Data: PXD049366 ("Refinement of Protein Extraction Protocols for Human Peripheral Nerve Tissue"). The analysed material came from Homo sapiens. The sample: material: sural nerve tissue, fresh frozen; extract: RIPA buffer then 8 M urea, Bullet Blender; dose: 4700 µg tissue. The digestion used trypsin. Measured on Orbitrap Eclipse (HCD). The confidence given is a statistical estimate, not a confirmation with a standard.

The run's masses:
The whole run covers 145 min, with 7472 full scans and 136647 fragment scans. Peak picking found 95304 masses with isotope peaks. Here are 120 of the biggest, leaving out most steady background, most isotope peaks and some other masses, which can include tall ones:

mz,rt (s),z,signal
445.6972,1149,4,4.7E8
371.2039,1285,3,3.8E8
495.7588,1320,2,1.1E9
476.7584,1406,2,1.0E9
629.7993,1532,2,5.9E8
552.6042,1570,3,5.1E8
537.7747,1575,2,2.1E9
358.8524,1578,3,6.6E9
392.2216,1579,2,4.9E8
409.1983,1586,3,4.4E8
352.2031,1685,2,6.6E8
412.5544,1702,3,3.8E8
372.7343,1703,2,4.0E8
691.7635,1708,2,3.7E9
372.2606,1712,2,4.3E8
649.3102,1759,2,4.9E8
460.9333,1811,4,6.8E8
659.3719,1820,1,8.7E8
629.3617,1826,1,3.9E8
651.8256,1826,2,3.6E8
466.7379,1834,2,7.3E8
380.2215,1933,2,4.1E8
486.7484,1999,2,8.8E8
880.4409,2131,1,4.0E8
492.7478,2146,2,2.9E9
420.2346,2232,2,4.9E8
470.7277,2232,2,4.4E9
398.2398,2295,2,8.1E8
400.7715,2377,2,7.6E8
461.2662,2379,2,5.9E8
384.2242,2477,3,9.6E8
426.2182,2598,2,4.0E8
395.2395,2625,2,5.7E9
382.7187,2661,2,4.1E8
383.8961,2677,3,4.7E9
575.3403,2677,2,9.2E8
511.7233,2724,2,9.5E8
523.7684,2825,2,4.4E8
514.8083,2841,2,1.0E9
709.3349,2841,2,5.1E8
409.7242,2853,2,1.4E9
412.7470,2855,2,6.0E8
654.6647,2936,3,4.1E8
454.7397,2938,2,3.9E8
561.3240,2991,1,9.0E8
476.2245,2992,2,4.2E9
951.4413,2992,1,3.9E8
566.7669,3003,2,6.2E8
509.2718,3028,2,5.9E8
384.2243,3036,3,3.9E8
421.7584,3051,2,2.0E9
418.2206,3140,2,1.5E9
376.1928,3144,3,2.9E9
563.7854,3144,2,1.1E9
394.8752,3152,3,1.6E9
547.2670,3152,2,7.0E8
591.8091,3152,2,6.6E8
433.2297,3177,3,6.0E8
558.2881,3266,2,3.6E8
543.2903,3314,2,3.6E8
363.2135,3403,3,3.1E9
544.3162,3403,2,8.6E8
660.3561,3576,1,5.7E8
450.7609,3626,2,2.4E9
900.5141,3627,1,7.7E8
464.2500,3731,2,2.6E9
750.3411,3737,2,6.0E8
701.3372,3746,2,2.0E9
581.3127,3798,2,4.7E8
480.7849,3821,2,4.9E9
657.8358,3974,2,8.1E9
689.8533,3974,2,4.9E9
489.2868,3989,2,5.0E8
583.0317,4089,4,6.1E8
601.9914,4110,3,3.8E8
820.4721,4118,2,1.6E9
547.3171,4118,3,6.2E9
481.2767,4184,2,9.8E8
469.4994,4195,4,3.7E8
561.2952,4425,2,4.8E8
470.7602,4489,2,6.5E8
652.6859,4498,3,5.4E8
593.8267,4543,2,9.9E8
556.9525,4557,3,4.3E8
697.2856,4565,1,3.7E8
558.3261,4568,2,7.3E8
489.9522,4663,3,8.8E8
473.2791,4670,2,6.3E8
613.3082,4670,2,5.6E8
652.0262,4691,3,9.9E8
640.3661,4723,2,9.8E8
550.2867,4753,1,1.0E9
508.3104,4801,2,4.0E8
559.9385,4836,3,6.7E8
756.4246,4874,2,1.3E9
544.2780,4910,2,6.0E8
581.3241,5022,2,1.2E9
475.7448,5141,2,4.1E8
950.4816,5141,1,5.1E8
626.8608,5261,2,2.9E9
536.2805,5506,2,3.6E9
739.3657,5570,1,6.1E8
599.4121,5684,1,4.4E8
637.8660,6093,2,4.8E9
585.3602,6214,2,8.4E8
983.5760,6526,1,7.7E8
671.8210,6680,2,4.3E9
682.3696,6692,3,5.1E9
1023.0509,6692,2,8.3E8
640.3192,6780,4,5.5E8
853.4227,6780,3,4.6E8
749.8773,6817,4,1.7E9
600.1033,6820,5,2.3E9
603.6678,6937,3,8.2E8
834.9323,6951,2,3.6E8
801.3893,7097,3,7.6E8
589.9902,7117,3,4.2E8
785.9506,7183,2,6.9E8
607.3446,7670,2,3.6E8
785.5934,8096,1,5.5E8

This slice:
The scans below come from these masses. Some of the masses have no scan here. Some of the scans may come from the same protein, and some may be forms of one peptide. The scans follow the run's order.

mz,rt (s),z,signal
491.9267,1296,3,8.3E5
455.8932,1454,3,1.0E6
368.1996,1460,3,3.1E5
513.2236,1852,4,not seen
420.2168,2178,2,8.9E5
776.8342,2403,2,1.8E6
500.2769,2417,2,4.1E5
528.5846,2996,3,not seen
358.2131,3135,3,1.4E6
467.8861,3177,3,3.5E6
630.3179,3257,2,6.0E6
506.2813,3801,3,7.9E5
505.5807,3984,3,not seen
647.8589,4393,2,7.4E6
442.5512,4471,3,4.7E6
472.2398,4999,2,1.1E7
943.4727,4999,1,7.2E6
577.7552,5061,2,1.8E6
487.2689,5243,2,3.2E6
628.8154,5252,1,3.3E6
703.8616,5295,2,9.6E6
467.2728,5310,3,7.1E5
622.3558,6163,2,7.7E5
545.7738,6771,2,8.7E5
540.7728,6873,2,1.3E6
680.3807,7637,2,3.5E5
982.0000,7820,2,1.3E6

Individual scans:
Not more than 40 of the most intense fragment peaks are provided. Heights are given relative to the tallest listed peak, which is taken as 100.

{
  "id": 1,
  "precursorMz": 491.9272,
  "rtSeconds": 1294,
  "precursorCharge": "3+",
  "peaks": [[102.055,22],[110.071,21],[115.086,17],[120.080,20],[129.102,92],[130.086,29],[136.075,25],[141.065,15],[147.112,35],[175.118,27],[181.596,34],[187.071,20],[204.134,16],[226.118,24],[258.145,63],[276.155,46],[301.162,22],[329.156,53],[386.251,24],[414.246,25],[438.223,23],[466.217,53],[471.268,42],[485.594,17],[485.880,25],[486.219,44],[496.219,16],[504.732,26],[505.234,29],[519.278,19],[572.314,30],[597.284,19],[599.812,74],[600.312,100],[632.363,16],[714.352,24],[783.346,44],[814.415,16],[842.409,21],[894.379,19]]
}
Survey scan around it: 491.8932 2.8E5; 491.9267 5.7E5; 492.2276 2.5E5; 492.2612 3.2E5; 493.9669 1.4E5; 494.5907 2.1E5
What it could be:
#1 RGSIGENQIKDEK: confident
Peak identities: 147.11 (y1) | 276.16 (y2) | 519.28 (y4) | 632.36 (y5) | 301.16 (b3) | 414.25 (b4) | 471.27 (b5) | 600.31 (b6) | 714.35 (b7) | 842.41 (b8) | 599.81 (b11^2) | 129.10 (y1-H2O) | 130.09 (y1-NH3) | 258.15 (y2-H2O) | 386.25 (a4) | 572.31 (a6) | 814.42 (a8) | 187.07 (int GE) | 102.06 (immonium E)
Looks chimeric with: DGRHPQGEQMYR (3+), giving 175.12 (y1) | 329.16 (b3) | 466.22 (b4) | 597.28 (y4) | 783.35 (y6)

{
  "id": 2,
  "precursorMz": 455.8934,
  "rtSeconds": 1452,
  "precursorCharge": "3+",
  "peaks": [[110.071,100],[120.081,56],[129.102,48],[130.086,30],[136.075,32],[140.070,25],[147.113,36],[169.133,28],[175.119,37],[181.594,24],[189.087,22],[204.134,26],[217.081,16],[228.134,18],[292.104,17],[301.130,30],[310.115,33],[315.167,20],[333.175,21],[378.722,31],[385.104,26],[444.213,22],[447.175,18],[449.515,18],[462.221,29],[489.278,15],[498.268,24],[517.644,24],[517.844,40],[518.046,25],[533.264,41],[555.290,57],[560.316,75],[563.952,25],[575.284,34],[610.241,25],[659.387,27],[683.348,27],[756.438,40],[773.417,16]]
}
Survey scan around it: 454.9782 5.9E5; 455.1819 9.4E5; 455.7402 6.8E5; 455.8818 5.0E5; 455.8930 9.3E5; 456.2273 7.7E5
What it could be:
#1 YHGDHPVANSLR: confident
Peak identities: 175.12 (y1) | 489.28 (y4) | 560.32 (y5) | 659.39 (y6) | 756.44 (y7) | 378.72 (y7^2) | 301.13 (b2) | 610.24 (b5) | 310.12 (int HGD) | 315.17 (int NSL) | 447.18 (int HGDH) | 110.07 (immonium H) | 136.08 (immonium Y)

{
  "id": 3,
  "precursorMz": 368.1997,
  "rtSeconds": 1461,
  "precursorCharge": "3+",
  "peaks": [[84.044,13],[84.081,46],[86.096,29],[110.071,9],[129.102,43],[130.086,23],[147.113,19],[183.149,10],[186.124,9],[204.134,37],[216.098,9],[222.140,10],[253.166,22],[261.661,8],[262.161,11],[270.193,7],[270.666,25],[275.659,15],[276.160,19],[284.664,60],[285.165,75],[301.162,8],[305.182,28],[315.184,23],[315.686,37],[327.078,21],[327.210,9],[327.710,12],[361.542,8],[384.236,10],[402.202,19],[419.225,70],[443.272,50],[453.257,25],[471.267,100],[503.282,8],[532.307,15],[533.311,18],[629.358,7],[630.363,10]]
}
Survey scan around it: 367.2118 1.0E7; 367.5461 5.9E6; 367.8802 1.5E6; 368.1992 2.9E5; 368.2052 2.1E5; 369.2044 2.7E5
Relative to scan 1, the neutral mass is about 371.18 Da lighter. Recurring here: scan 1's b3, b5 and y1.
What it could be:
#1 RGSIGEN(deam)QIK: tentative
#2 RGSIGENQ(deam)IK: doubtful
The site of the modification is ambiguous.
Peak identities (top candidate): 147.11 (y1) | 503.28 (y4) | 301.16 (b3) | 471.27 (b5) | 129.10 (y1-H2O) | 130.09 (y1-NH3) | 453.26 (b5-H2O) | 443.27 (a5) | 84.04 (immonium E-H2O) | 84.08 (immonium K-NH3) | 86.10 (immonium L/I)

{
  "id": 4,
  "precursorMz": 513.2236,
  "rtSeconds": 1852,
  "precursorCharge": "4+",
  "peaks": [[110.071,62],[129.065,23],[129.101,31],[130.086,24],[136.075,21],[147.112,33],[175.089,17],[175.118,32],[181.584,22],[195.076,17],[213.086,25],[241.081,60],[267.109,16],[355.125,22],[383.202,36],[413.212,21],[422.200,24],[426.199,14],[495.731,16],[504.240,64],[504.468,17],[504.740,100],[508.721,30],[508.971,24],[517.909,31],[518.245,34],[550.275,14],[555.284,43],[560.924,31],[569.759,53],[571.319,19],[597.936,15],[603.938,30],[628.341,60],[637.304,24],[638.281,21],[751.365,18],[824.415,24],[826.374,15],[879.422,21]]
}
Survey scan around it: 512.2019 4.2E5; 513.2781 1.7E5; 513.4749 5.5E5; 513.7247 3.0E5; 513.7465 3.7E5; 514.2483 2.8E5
What it could be:
#1 (pyro)-QEEEREQGSDEISHHEK: confident
Peak identities: 147.11 (y1) | 413.21 (y3) | 550.28 (y4) | 637.30 (y5) | 879.42 (y7) | 569.76 (y10^2) | 517.91 (y13^3) | 560.92 (y14^3) | 603.94 (y15^3) | 241.08 (b2) | 129.10 (y1-H2O) | 130.09 (y1-NH3) | 213.09 (a2) | 508.72 (precursor-H2O^4) | 508.97 (precursor-NH3^4) | 267.11 (int HE) | 110.07 (immonium H) | 518.25 (y13^3 iso1)

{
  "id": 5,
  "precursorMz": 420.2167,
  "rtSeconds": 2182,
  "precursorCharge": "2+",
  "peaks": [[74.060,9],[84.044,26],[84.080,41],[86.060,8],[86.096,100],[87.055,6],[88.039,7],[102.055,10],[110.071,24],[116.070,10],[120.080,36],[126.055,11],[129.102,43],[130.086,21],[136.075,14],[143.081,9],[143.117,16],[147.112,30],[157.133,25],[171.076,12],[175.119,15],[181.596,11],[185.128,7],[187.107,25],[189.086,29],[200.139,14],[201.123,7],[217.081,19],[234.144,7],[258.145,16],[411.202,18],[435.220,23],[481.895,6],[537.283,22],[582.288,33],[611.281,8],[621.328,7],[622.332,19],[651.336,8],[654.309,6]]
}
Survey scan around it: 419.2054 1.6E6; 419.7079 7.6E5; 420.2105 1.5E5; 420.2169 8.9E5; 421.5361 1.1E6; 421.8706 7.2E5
What it could be:
#1 SGLFGGSSK: confident
Peak identities: 147.11 (y1) | 234.14 (y2) | 435.22 (y5) | 582.29 (y6) | 258.15 (b3) | 129.10 (y1-H2O) | 130.09 (y1-NH3) | 84.08 (immonium K-NH3) | 86.10 (immonium L/I) | 120.08 (immonium F)

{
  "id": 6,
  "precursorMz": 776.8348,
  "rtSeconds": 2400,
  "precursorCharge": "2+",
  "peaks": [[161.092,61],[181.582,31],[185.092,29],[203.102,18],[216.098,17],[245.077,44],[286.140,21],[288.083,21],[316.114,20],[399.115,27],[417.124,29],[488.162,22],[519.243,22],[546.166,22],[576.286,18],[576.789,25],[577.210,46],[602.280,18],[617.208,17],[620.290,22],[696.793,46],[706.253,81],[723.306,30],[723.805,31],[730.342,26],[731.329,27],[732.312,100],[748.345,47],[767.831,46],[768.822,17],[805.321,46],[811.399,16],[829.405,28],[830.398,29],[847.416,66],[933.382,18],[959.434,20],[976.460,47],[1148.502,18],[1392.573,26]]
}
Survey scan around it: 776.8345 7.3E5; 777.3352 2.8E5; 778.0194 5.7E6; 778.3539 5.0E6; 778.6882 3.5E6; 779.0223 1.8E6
What it could be:
#1 TTTTNTQVEGDDEAA: confident
Peak identities: 161.09 (y2) | 577.21 (y6) | 706.25 (y7) | 805.32 (y8) | 933.38 (y9) | 203.10 (b2) | 519.24 (b5) | 620.29 (b6) | 748.35 (b7) | 847.42 (b8) | 976.46 (b9) | 1148.50 (b11) | 1392.57 (b13) | 185.09 (b2-H2O) | 286.14 (b3-H2O) | 602.28 (b6-H2O) | 730.34 (b7-H2O) | 731.33 (b7-NH3) | 829.41 (b8-H2O) | 830.40 (b8-NH3) | 959.43 (b9-NH3) | 767.83 (precursor-H2O^2) | 216.10 (int TN) | 245.08 (int DE) | 288.08 (int GDD) | 316.11 (int DEA) | 417.12 (int EGDD)

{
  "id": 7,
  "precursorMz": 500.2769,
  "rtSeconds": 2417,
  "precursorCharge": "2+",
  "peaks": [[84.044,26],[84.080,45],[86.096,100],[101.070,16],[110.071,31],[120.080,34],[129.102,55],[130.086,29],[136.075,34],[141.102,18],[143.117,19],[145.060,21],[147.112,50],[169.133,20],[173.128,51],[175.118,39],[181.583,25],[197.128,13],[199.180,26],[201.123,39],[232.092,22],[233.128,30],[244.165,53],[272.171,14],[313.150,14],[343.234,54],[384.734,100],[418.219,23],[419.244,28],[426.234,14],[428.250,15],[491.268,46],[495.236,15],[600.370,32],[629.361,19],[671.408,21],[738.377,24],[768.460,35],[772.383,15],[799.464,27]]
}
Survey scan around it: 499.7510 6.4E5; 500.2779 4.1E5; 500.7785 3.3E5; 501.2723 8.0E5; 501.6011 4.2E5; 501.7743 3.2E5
What it could be:
#1 SGSPASGIPVK: confident
Peak identities: 147.11 (y1) | 343.23 (y3) | 600.37 (y6) | 671.41 (y7) | 768.46 (y8) | 384.73 (y8^2) | 428.25 (y9^2) | 145.06 (b2) | 232.09 (b3) | 129.10 (y1-H2O) | 130.09 (y1-NH3) | 419.24 (y9-H2O^2) | 491.27 (precursor-H2O^2) | 169.13 (int PV-CO) | 197.13 (int PV) | 313.15 (int GSPA) | 426.23 (int PASGI) | 84.08 (immonium K-NH3) | 86.10 (immonium L/I)

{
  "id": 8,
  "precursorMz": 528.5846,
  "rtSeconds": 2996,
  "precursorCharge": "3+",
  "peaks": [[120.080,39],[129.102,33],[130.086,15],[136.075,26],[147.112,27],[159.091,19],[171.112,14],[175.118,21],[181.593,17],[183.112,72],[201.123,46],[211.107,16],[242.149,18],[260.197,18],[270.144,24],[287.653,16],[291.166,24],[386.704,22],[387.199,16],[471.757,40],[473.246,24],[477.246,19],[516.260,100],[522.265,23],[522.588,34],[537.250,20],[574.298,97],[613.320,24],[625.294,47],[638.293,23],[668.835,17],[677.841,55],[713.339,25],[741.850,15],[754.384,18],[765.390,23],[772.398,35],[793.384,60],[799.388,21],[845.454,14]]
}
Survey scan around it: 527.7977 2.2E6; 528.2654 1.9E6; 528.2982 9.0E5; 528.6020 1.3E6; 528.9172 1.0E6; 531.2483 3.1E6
What it could be:
#1 TGWRPGSGFTNTM(ox)R: fairly confident
Peak identities: 175.12 (y1) | 537.25 (y4) | 638.29 (y5) | 713.34 (y12^2) | 741.85 (y13^2) | 799.39 (b8) | 473.25 (y4-CH4SO) | 574.30 (y5-CH4SO) | 522.59 (precursor-H2O^3) | 120.08 (immonium F) | 159.09 (immonium W)

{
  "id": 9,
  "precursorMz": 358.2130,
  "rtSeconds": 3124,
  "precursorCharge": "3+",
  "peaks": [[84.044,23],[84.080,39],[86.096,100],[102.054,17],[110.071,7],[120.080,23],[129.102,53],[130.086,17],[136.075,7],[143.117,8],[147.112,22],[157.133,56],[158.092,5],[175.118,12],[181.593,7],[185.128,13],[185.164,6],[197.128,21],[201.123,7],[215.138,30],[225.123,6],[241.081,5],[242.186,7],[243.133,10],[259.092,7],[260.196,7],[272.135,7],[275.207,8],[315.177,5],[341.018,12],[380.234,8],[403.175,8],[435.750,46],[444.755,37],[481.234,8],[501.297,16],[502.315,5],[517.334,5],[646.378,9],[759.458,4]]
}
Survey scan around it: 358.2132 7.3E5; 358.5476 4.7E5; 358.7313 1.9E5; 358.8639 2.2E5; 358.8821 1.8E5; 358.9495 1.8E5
What it could be:
#1 ALELEELKK: confident
Peak identities: 147.11 (y1) | 275.21 (y2) | 517.33 (y4) | 646.38 (y5) | 759.46 (y6) | 380.23 (y6^2) | 444.76 (y7^2) | 501.30 (y8^2) | 185.13 (b2) | 129.10 (y1-H2O) | 130.09 (y1-NH3) | 315.18 (y5-NH3^2) | 435.75 (y7-H2O^2) | 157.13 (a2) | 215.14 (int LE-CO) | 225.12 (int LE-H2O) | 241.08 (int EE-H2O) | 242.19 (int LK) | 243.13 (int LE) | 259.09 (int EE) | 84.04 (immonium E-H2O) | 84.08 (immonium K-NH3) | 86.10 (immonium L/I) | 102.05 (immonium E)

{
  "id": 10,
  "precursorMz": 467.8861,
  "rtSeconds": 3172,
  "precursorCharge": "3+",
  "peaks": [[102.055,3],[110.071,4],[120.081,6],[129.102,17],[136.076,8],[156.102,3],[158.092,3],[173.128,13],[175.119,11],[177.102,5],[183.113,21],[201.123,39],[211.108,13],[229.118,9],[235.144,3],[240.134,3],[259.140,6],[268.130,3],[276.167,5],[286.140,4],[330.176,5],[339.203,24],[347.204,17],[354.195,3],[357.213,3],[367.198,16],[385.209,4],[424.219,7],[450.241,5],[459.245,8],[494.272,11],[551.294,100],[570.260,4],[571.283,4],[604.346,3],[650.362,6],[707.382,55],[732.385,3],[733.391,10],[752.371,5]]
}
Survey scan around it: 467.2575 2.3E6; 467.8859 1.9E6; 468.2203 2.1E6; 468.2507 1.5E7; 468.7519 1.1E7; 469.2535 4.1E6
What it could be:
#1 YVSHFETEGPHV: tentative
Peak identities: 570.26 (y10^2) | 235.14 (a2) | 102.06 (immonium E) | 110.07 (immonium H) | 120.08 (immonium F) | 136.08 (immonium Y)

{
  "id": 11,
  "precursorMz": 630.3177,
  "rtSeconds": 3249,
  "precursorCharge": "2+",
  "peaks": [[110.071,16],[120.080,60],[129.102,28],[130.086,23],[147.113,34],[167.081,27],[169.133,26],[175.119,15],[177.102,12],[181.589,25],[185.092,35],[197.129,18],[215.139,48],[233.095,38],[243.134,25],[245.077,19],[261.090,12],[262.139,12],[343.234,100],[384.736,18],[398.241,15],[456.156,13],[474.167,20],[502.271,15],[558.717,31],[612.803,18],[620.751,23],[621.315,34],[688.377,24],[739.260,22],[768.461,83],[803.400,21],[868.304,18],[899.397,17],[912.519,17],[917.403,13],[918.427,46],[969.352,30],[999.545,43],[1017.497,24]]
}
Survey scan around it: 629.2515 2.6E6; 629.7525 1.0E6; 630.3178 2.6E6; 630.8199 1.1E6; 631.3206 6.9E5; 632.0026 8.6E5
Against scan 7, the neutral mass is about 260.08 Da heavier. Shared peaks include that scan's y1, y3, y8 and y8^2.
What it could be:
#1 EMSGSPASGIPVK: fairly confident
Peak identities: 147.11 (y1) | 343.23 (y3) | 768.46 (y8) | 384.74 (y8^2) | 912.52 (y10) | 999.55 (y11) | 261.09 (b2) | 917.40 (b10) | 129.10 (y1-H2O) | 130.09 (y1-NH3) | 474.17 (b5-H2O) | 899.40 (b10-H2O) | 233.10 (a2) | 621.32 (precursor-H2O^2) | 167.08 (int SP-H2O) | 169.13 (int PV-CO) | 185.09 (int SP) | 197.13 (int PV)

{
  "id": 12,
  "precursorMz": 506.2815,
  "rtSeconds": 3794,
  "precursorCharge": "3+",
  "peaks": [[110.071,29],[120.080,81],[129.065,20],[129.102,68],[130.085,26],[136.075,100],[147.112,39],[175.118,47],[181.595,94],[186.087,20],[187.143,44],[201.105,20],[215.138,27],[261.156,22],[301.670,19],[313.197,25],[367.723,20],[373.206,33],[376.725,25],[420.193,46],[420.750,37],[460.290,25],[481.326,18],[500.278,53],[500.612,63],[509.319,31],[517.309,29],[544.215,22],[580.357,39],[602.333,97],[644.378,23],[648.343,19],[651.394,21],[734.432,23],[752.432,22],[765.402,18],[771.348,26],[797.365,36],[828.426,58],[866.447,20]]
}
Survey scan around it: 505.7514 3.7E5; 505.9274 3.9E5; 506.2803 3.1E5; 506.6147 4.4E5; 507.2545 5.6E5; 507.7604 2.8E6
What it could be:
#1 RVGPVAATYPMLNK: confident
Peak identities: 147.11 (y1) | 261.16 (y2) | 602.33 (y5) | 301.67 (y5^2) | 765.40 (y6) | 866.45 (y7) | 313.20 (b3) | 509.32 (b5) | 580.36 (b6) | 651.39 (b7) | 376.73 (b8^2) | 129.10 (y1-H2O) | 130.09 (y1-NH3) | 120.08 (b2-NH3^2) | 734.43 (b8-H2O) | 367.72 (b8-H2O^2) | 481.33 (a5) | 500.28 (precursor-H2O^3) | 136.08 (immonium Y) | 500.61 (precursor-H2O^3 iso1)

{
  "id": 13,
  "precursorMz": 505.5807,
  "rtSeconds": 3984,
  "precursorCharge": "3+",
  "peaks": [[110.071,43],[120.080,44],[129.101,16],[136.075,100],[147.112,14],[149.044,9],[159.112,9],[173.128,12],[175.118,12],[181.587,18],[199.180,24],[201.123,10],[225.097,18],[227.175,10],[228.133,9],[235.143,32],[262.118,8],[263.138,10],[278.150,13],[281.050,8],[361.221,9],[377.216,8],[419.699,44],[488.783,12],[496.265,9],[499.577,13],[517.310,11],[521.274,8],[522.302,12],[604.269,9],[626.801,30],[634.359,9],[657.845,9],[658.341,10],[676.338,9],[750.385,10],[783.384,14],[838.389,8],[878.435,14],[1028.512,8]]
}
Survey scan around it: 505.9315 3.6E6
What it could be:
#1 YVSHFETEGPHVL: leaning
Peak identities: 522.30 (y5) | 1028.51 (y9) | 626.80 (y11^2) | 676.34 (y12^2) | 263.14 (b2) | 235.14 (a2) | 499.58 (precursor-H2O^3) | 225.10 (int SH) | 110.07 (immonium H) | 120.08 (immonium F) | 136.08 (immonium Y)

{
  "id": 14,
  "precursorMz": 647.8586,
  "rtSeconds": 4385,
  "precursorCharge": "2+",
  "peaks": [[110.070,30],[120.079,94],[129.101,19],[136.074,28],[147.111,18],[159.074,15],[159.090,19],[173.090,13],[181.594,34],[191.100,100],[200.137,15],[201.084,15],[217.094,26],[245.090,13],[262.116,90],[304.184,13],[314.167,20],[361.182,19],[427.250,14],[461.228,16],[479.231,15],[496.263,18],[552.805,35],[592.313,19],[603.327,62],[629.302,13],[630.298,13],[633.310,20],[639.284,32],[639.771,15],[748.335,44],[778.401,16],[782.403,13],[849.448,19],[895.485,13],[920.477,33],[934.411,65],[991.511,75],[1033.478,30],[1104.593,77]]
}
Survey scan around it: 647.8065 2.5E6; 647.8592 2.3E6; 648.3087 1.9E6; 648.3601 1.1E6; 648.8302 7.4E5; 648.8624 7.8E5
What it could be:
#1 ASAGLLGAHAAAITA: confident
Peak identities: 191.10 (y2) | 304.18 (y3) | 782.40 (y9) | 895.49 (y10) | 159.07 (b2) | 849.45 (b10) | 920.48 (b11) | 991.51 (b12) | 496.26 (b12^2) | 1104.59 (b13) | 552.81 (b13^2) | 603.33 (b14^2) | 173.09 (y2-H2O) | 110.07 (immonium H)

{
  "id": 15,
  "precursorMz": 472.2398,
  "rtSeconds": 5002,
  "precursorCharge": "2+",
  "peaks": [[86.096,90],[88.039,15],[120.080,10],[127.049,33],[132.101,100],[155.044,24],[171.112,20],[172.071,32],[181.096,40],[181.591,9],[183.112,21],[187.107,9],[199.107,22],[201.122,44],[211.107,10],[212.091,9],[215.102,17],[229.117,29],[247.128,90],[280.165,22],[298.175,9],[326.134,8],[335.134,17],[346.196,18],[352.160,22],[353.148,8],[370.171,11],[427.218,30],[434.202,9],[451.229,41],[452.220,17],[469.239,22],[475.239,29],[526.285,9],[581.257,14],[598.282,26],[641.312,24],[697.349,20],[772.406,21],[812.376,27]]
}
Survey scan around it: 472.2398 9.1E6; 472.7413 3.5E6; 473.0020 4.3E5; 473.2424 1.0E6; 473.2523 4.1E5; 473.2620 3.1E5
What it could be:
#1 GNPTVEVDL: confident
Peak identities: 132.10 (y1) | 247.13 (y2) | 346.20 (y3) | 475.24 (y4) | 772.41 (y7) | 172.07 (b2) | 370.17 (b4) | 469.24 (b5) | 598.28 (b6) | 697.35 (b7) | 812.38 (b8) | 229.12 (y2-H2O) | 155.04 (b2-NH3) | 352.16 (b4-H2O) | 353.15 (b4-NH3) | 451.23 (b5-H2O) | 581.26 (b6-NH3) | 171.11 (int PT-CO) | 181.10 (int PT-H2O) | 183.11 (int TV-H2O) | 187.11 (int VD-CO) | 199.11 (int PT) | 201.12 (int TV) | 215.10 (int VD) | 280.17 (int PTV-H2O) | 298.18 (int PTV) | 427.22 (int PTVE) | 526.29 (int PTVEV) | 641.31 (int PTVEVD) | 86.10 (immonium L/I) | 88.04 (immonium D)

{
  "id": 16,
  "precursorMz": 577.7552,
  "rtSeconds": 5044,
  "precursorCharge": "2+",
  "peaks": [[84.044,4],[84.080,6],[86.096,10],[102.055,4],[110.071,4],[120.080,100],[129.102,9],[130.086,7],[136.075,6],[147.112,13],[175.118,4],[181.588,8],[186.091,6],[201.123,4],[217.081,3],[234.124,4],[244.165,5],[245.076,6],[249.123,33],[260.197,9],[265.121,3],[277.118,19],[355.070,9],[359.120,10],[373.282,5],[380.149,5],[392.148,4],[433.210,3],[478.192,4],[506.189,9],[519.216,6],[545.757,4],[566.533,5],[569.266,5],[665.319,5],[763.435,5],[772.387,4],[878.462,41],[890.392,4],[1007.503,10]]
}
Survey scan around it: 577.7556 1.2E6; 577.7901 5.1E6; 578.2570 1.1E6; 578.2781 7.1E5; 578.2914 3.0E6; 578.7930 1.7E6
What it could be:
#1 FGVEQDVDM(ox)V: tentative
Peak identities: 265.12 (y2) | 380.15 (y3) | 433.21 (b4) | 890.39 (b8) | 201.12 (y2-CH4SO) | 545.76 (precursor-CH4SO^2) | 84.04 (immonium E-H2O) | 102.06 (immonium E) | 120.08 (immonium F)

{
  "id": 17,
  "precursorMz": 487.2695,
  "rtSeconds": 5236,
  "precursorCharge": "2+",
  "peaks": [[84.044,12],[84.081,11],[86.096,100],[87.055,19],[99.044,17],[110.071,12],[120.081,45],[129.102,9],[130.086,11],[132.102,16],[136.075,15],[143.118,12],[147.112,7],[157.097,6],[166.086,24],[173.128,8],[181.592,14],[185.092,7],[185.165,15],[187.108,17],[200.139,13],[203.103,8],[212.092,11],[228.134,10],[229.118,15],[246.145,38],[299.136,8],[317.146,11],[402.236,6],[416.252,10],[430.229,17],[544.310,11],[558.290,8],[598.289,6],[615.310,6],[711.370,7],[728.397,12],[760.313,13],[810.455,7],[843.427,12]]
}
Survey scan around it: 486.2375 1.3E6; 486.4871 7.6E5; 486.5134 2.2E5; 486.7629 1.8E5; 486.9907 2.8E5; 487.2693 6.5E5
What it could be:
#1 TTNIQGINL: confident
Peak identities: 132.10 (y1) | 246.15 (y2) | 416.25 (y4) | 544.31 (y5) | 203.10 (b2) | 317.15 (b3) | 430.23 (b4) | 558.29 (b5) | 615.31 (b6) | 728.40 (b7) | 228.13 (y2-H2O) | 229.12 (y2-NH3) | 185.09 (b2-H2O) | 299.14 (b3-H2O) | 598.29 (b6-NH3) | 711.37 (b7-NH3) | 402.24 (a4) | 84.04 (immonium Q-NH3) | 86.10 (immonium L/I) | 87.06 (immonium N)

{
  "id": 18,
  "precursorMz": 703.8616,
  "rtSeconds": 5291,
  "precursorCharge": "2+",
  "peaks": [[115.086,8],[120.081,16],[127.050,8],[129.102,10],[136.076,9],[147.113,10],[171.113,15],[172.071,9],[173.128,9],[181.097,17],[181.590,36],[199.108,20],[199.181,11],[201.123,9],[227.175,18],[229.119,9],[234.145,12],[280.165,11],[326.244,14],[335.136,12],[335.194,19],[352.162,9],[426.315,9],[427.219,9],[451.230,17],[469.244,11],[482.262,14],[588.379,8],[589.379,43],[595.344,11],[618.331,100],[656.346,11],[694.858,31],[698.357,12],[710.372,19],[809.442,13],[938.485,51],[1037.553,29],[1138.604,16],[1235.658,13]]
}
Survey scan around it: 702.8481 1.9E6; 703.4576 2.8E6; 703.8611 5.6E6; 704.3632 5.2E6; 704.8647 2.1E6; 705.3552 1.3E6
Compared with scan 15, this peptide measures about 463.24 Da heavier. The peaks in common include scan 15's b2 and b5. Moved by the same mass: that scan's y1 to 595.34 (y5 here), y2 to 710.37 (y6 here), y3 to 809.44 (y7 here), y4 to 938.49 (y8 here), y7 to 1235.66 (y11 here).
What it could be:
#1 GNPTVEVDLFTSK: confident
Peak identities: 147.11 (y1) | 234.15 (y2) | 335.19 (y3) | 482.26 (y4) | 595.34 (y5) | 710.37 (y6) | 809.44 (y7) | 938.49 (y8) | 1037.55 (y9) | 1138.60 (y10) | 1235.66 (y11) | 618.33 (y11^2) | 172.07 (b2) | 469.24 (b5) | 129.10 (y1-H2O) | 352.16 (b4-H2O) | 451.23 (b5-H2O) | 694.86 (precursor-H2O^2) | 171.11 (int PT-CO) | 173.13 (int TV-CO) | 181.10 (int PT-H2O) | 199.11 (int PT) | 201.12 (int TV) | 229.12 (int VE) | 427.22 (int PTVE) | 120.08 (immonium F)

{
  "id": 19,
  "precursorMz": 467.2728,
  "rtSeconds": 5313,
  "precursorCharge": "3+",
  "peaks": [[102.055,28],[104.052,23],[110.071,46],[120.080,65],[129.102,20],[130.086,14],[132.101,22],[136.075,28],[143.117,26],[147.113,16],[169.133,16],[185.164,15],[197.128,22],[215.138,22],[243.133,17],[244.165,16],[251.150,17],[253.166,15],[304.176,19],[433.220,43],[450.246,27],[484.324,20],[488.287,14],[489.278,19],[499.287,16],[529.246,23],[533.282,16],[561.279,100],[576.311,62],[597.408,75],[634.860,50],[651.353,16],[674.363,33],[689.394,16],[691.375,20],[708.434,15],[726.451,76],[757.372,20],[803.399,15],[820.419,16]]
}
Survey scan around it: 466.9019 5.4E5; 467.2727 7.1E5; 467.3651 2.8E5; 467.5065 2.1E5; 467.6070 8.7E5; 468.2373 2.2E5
What it could be:
#1 RFEQLELRPVL: confident
Peak identities: 132.10 (y1) | 484.32 (y4) | 597.41 (y5) | 726.45 (y6) | 304.18 (b2) | 433.22 (b3) | 561.28 (b4) | 674.36 (b5) | 803.40 (b6) | 634.86 (b10^2) | 708.43 (y6-H2O) | 533.28 (a4) | 169.13 (int PV-CO) | 197.13 (int PV) | 215.14 (int LE-CO) | 243.13 (int LE) | 102.06 (immonium E) | 120.08 (immonium F)

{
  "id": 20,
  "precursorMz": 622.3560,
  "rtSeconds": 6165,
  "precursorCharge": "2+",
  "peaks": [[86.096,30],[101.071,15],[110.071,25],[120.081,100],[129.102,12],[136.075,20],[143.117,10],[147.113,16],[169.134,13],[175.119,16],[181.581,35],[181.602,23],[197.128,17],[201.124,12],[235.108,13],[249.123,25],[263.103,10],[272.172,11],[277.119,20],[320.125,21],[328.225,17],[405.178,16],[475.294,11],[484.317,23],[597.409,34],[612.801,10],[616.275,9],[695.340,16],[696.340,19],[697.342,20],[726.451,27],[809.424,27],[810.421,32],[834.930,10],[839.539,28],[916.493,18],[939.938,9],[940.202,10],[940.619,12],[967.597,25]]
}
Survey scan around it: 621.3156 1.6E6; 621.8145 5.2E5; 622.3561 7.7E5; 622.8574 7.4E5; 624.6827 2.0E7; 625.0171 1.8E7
Relative to scan 19, this peptide measures about 156.10 Da lighter. Shared peaks include scan 19's y5 and y6. Moved by the same mass: that scan's b3 to 277.12 (b2 here), b4 to 405.18 (b3 here), y4 to 328.23 (y3 here).
What it could be:
#1 FEQLELRPVL: confident
Peak identities: 328.23 (y3) | 597.41 (y5) | 726.45 (y6) | 839.54 (y7) | 967.60 (y8) | 277.12 (b2) | 405.18 (b3) | 916.49 (b7) | 475.29 (y8-H2O^2) | 249.12 (a2) | 169.13 (int PV-CO) | 197.13 (int PV) | 86.10 (immonium L/I) | 101.07 (immonium Q) | 120.08 (immonium F)

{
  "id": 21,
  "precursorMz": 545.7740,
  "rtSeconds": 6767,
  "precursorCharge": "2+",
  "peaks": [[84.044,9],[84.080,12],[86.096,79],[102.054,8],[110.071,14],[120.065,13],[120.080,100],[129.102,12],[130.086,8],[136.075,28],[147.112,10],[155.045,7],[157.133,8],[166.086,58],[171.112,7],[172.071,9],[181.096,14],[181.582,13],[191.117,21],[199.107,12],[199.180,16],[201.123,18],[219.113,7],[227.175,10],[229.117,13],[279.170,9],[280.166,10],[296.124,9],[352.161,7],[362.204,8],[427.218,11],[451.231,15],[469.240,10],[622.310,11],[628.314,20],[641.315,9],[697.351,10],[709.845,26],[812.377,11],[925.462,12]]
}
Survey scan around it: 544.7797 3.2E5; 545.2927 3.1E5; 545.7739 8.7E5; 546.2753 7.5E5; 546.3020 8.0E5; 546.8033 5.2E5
Relative to scan 15, the neutral mass is about 147.07 Da heavier. Shared peaks include that scan's b2, b5, b7 and b8. Moved by the same mass: scan 15's y1 to 279.17 (y2 here), y4 to 622.31 (y5 here).
What it could be:
#1 GNPTVEVDLF: confident
Peak identities: 166.09 (y1) | 279.17 (y2) | 622.31 (y5) | 172.07 (b2) | 469.24 (b5) | 697.35 (b7) | 812.38 (b8) | 925.46 (b9) | 155.05 (b2-NH3) | 352.16 (b4-H2O) | 451.23 (b5-H2O) | 171.11 (int PT-CO) | 181.10 (int PT-H2O) | 199.11 (int PT) | 201.12 (int TV) | 229.12 (int VE) | 427.22 (int PTVE) | 641.32 (int PTVEVD) | 84.04 (immonium E-H2O) | 86.10 (immonium L/I) | 102.05 (immonium E) | 120.08 (immonium F)

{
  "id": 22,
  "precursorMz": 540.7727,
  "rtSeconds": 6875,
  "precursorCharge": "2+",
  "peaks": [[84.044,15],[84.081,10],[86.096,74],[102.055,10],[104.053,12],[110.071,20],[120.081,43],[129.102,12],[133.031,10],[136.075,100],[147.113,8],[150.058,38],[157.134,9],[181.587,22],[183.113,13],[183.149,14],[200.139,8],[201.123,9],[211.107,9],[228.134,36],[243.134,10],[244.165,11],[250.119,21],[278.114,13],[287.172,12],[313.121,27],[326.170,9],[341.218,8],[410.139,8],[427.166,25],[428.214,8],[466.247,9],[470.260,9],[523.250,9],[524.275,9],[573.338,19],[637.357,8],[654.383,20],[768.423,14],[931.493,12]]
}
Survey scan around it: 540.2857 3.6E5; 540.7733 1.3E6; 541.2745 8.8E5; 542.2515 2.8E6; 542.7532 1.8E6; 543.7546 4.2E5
What it could be:
#1 LNLEAINYM: confident
Peak identities: 150.06 (y1) | 313.12 (y2) | 427.17 (y3) | 228.13 (b2) | 341.22 (b3) | 470.26 (b4) | 654.38 (b6) | 768.42 (b7) | 931.49 (b8) | 410.14 (y3-NH3) | 211.11 (b2-NH3) | 524.28 (b5-NH3) | 637.36 (b6-NH3) | 200.14 (a2) | 243.13 (int LE) | 250.12 (int NY-CO) | 278.11 (int NY) | 428.21 (int NLEA) | 84.04 (immonium E-H2O) | 86.10 (immonium L/I) | 102.06 (immonium E) | 104.05 (immonium M) | 136.08 (immonium Y)

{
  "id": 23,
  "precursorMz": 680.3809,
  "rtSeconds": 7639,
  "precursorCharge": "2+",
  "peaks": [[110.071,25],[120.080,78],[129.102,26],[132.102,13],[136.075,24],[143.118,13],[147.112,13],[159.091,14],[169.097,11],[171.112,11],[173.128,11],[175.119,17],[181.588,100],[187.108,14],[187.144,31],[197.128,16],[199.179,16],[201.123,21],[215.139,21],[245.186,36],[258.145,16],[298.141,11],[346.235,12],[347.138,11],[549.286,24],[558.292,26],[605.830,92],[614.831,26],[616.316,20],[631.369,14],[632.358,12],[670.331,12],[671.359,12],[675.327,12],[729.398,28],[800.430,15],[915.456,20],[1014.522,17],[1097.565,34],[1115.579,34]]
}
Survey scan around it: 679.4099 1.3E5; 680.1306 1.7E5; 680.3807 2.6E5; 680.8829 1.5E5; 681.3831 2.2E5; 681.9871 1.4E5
What it could be:
#1 VGLSGMAIADVTLL: confident
Peak identities: 132.10 (y1) | 245.19 (y2) | 346.24 (y3) | 631.37 (y6) | 616.32 (b7) | 729.40 (b8) | 800.43 (b9) | 915.46 (b10) | 1014.52 (b11) | 1115.58 (b12) | 1097.57 (b12-H2O) | 129.10 (a2) | 258.15 (int GLS) | 347.14 (int SGMA)

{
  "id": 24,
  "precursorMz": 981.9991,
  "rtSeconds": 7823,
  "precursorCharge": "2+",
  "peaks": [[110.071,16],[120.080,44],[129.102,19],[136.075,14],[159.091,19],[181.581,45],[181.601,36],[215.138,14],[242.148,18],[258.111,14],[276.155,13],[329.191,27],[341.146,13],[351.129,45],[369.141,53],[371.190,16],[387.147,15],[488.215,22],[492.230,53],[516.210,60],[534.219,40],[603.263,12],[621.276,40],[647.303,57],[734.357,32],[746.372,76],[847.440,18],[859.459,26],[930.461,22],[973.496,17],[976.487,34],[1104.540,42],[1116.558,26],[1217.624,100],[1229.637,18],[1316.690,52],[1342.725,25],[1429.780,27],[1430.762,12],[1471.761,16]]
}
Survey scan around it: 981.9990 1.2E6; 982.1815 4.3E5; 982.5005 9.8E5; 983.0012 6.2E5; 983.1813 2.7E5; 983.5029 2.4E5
What it could be:
#1 (pyro)-QSTSFLVLQEILESEEK: confident
Peak identities: 276.16 (y2) | 492.23 (y4) | 621.28 (y5) | 734.36 (y6) | 847.44 (y7) | 976.49 (y8) | 1104.54 (y9) | 1217.62 (y10) | 1316.69 (y11) | 1429.78 (y12) | 387.15 (b4) | 534.22 (b5) | 647.30 (b6) | 746.37 (b7) | 859.46 (b8) | 1116.56 (b10) | 1229.64 (b11) | 1342.73 (b12) | 1471.76 (b13) | 129.10 (y1-H2O) | 603.26 (y5-H2O) | 369.14 (b4-H2O) | 516.21 (b5-H2O) | 242.15 (int LQ) | 258.11 (int QE) | 371.19 (int LQE) | 120.08 (immonium F)

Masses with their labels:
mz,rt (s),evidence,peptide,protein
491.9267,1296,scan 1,RGSIGENQIKDEK,a variant or close relative of CALD1
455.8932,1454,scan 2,YHGDHPVANSLR,C4A (or a close relative)
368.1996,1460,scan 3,RGSIGEN(deam)QIK (uncertain),"a variant or close relative of CALD1, if the peptide is right"
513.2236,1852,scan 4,(pyro)-QEEEREQGSDEISHHEK,CALD1
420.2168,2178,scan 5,SGLFGGSSK,NAPA
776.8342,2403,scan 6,TTTTNTQVEGDDEAA,CALD1
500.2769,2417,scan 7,SGSPASGIPVK,C4A (or a close relative)
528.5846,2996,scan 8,TGWRPGSGFTNTM(ox)R,PKM
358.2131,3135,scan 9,ALELEELKK,CALD1
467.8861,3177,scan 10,YVSHFETEGPHV (uncertain),"C4A (or a close relative), if the peptide is right"
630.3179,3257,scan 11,EMSGSPASGIPVK,C4A (or a close relative)
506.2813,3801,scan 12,RVGPVAATYPMLNK,ISYNA1
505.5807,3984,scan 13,YVSHFETEGPHVL (uncertain),"C4A (or a close relative), if the peptide is right"
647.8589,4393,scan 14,ASAGLLGAHAAAITA,C4A (or a close relative)
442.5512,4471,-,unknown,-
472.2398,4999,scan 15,GNPTVEVDL,ENO1 (or a close relative)
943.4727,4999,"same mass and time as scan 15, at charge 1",GNPTVEVDL,ENO1 (or a close relative)
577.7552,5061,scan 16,FGVEQDVDM(ox)V (uncertain),"PKM, if the peptide is right"
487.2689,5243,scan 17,TTNIQGINL,C4A (or a close relative)
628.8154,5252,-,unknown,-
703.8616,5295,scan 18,GNPTVEVDLFTSK,ENO1
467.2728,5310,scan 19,RFEQLELRPVL,C4A (or a close relative)
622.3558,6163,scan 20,FEQLELRPVL,C4A (or a close relative)
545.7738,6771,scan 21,GNPTVEVDLF,ENO1
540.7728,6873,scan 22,LNLEAINYM,LGALS1
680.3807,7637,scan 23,VGLSGMAIADVTLL,C4A (or a close relative)
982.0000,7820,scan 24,(pyro)-QSTSFLVLQEILESEEK,PDLIM1

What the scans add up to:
- Scans 1, 4, 6 and 9: 4 peptides of Caldesmon (CALD1, Q05682) or of its close relatives. Scan 3 may belong here too.
- Scans 2, 7, 11, 14, 17, 19, 20 and 23: 8 peptides of Complement C4-A (C4A, P0C0L4). These scans cover residues 124-132, 392-404, 548-559, 845-855, 1183-1197 and 1478-1491 of its 1744 residues. Each could also come from a close relative. Scans 10 and 13 may belong here too.
- Scans 15, 18 and 21: 3 peptides of Alpha-enolase (ENO1, P06733). These scans cover residues 16-28 of its 434 residues. 1 of the peptides could also come from a close relative.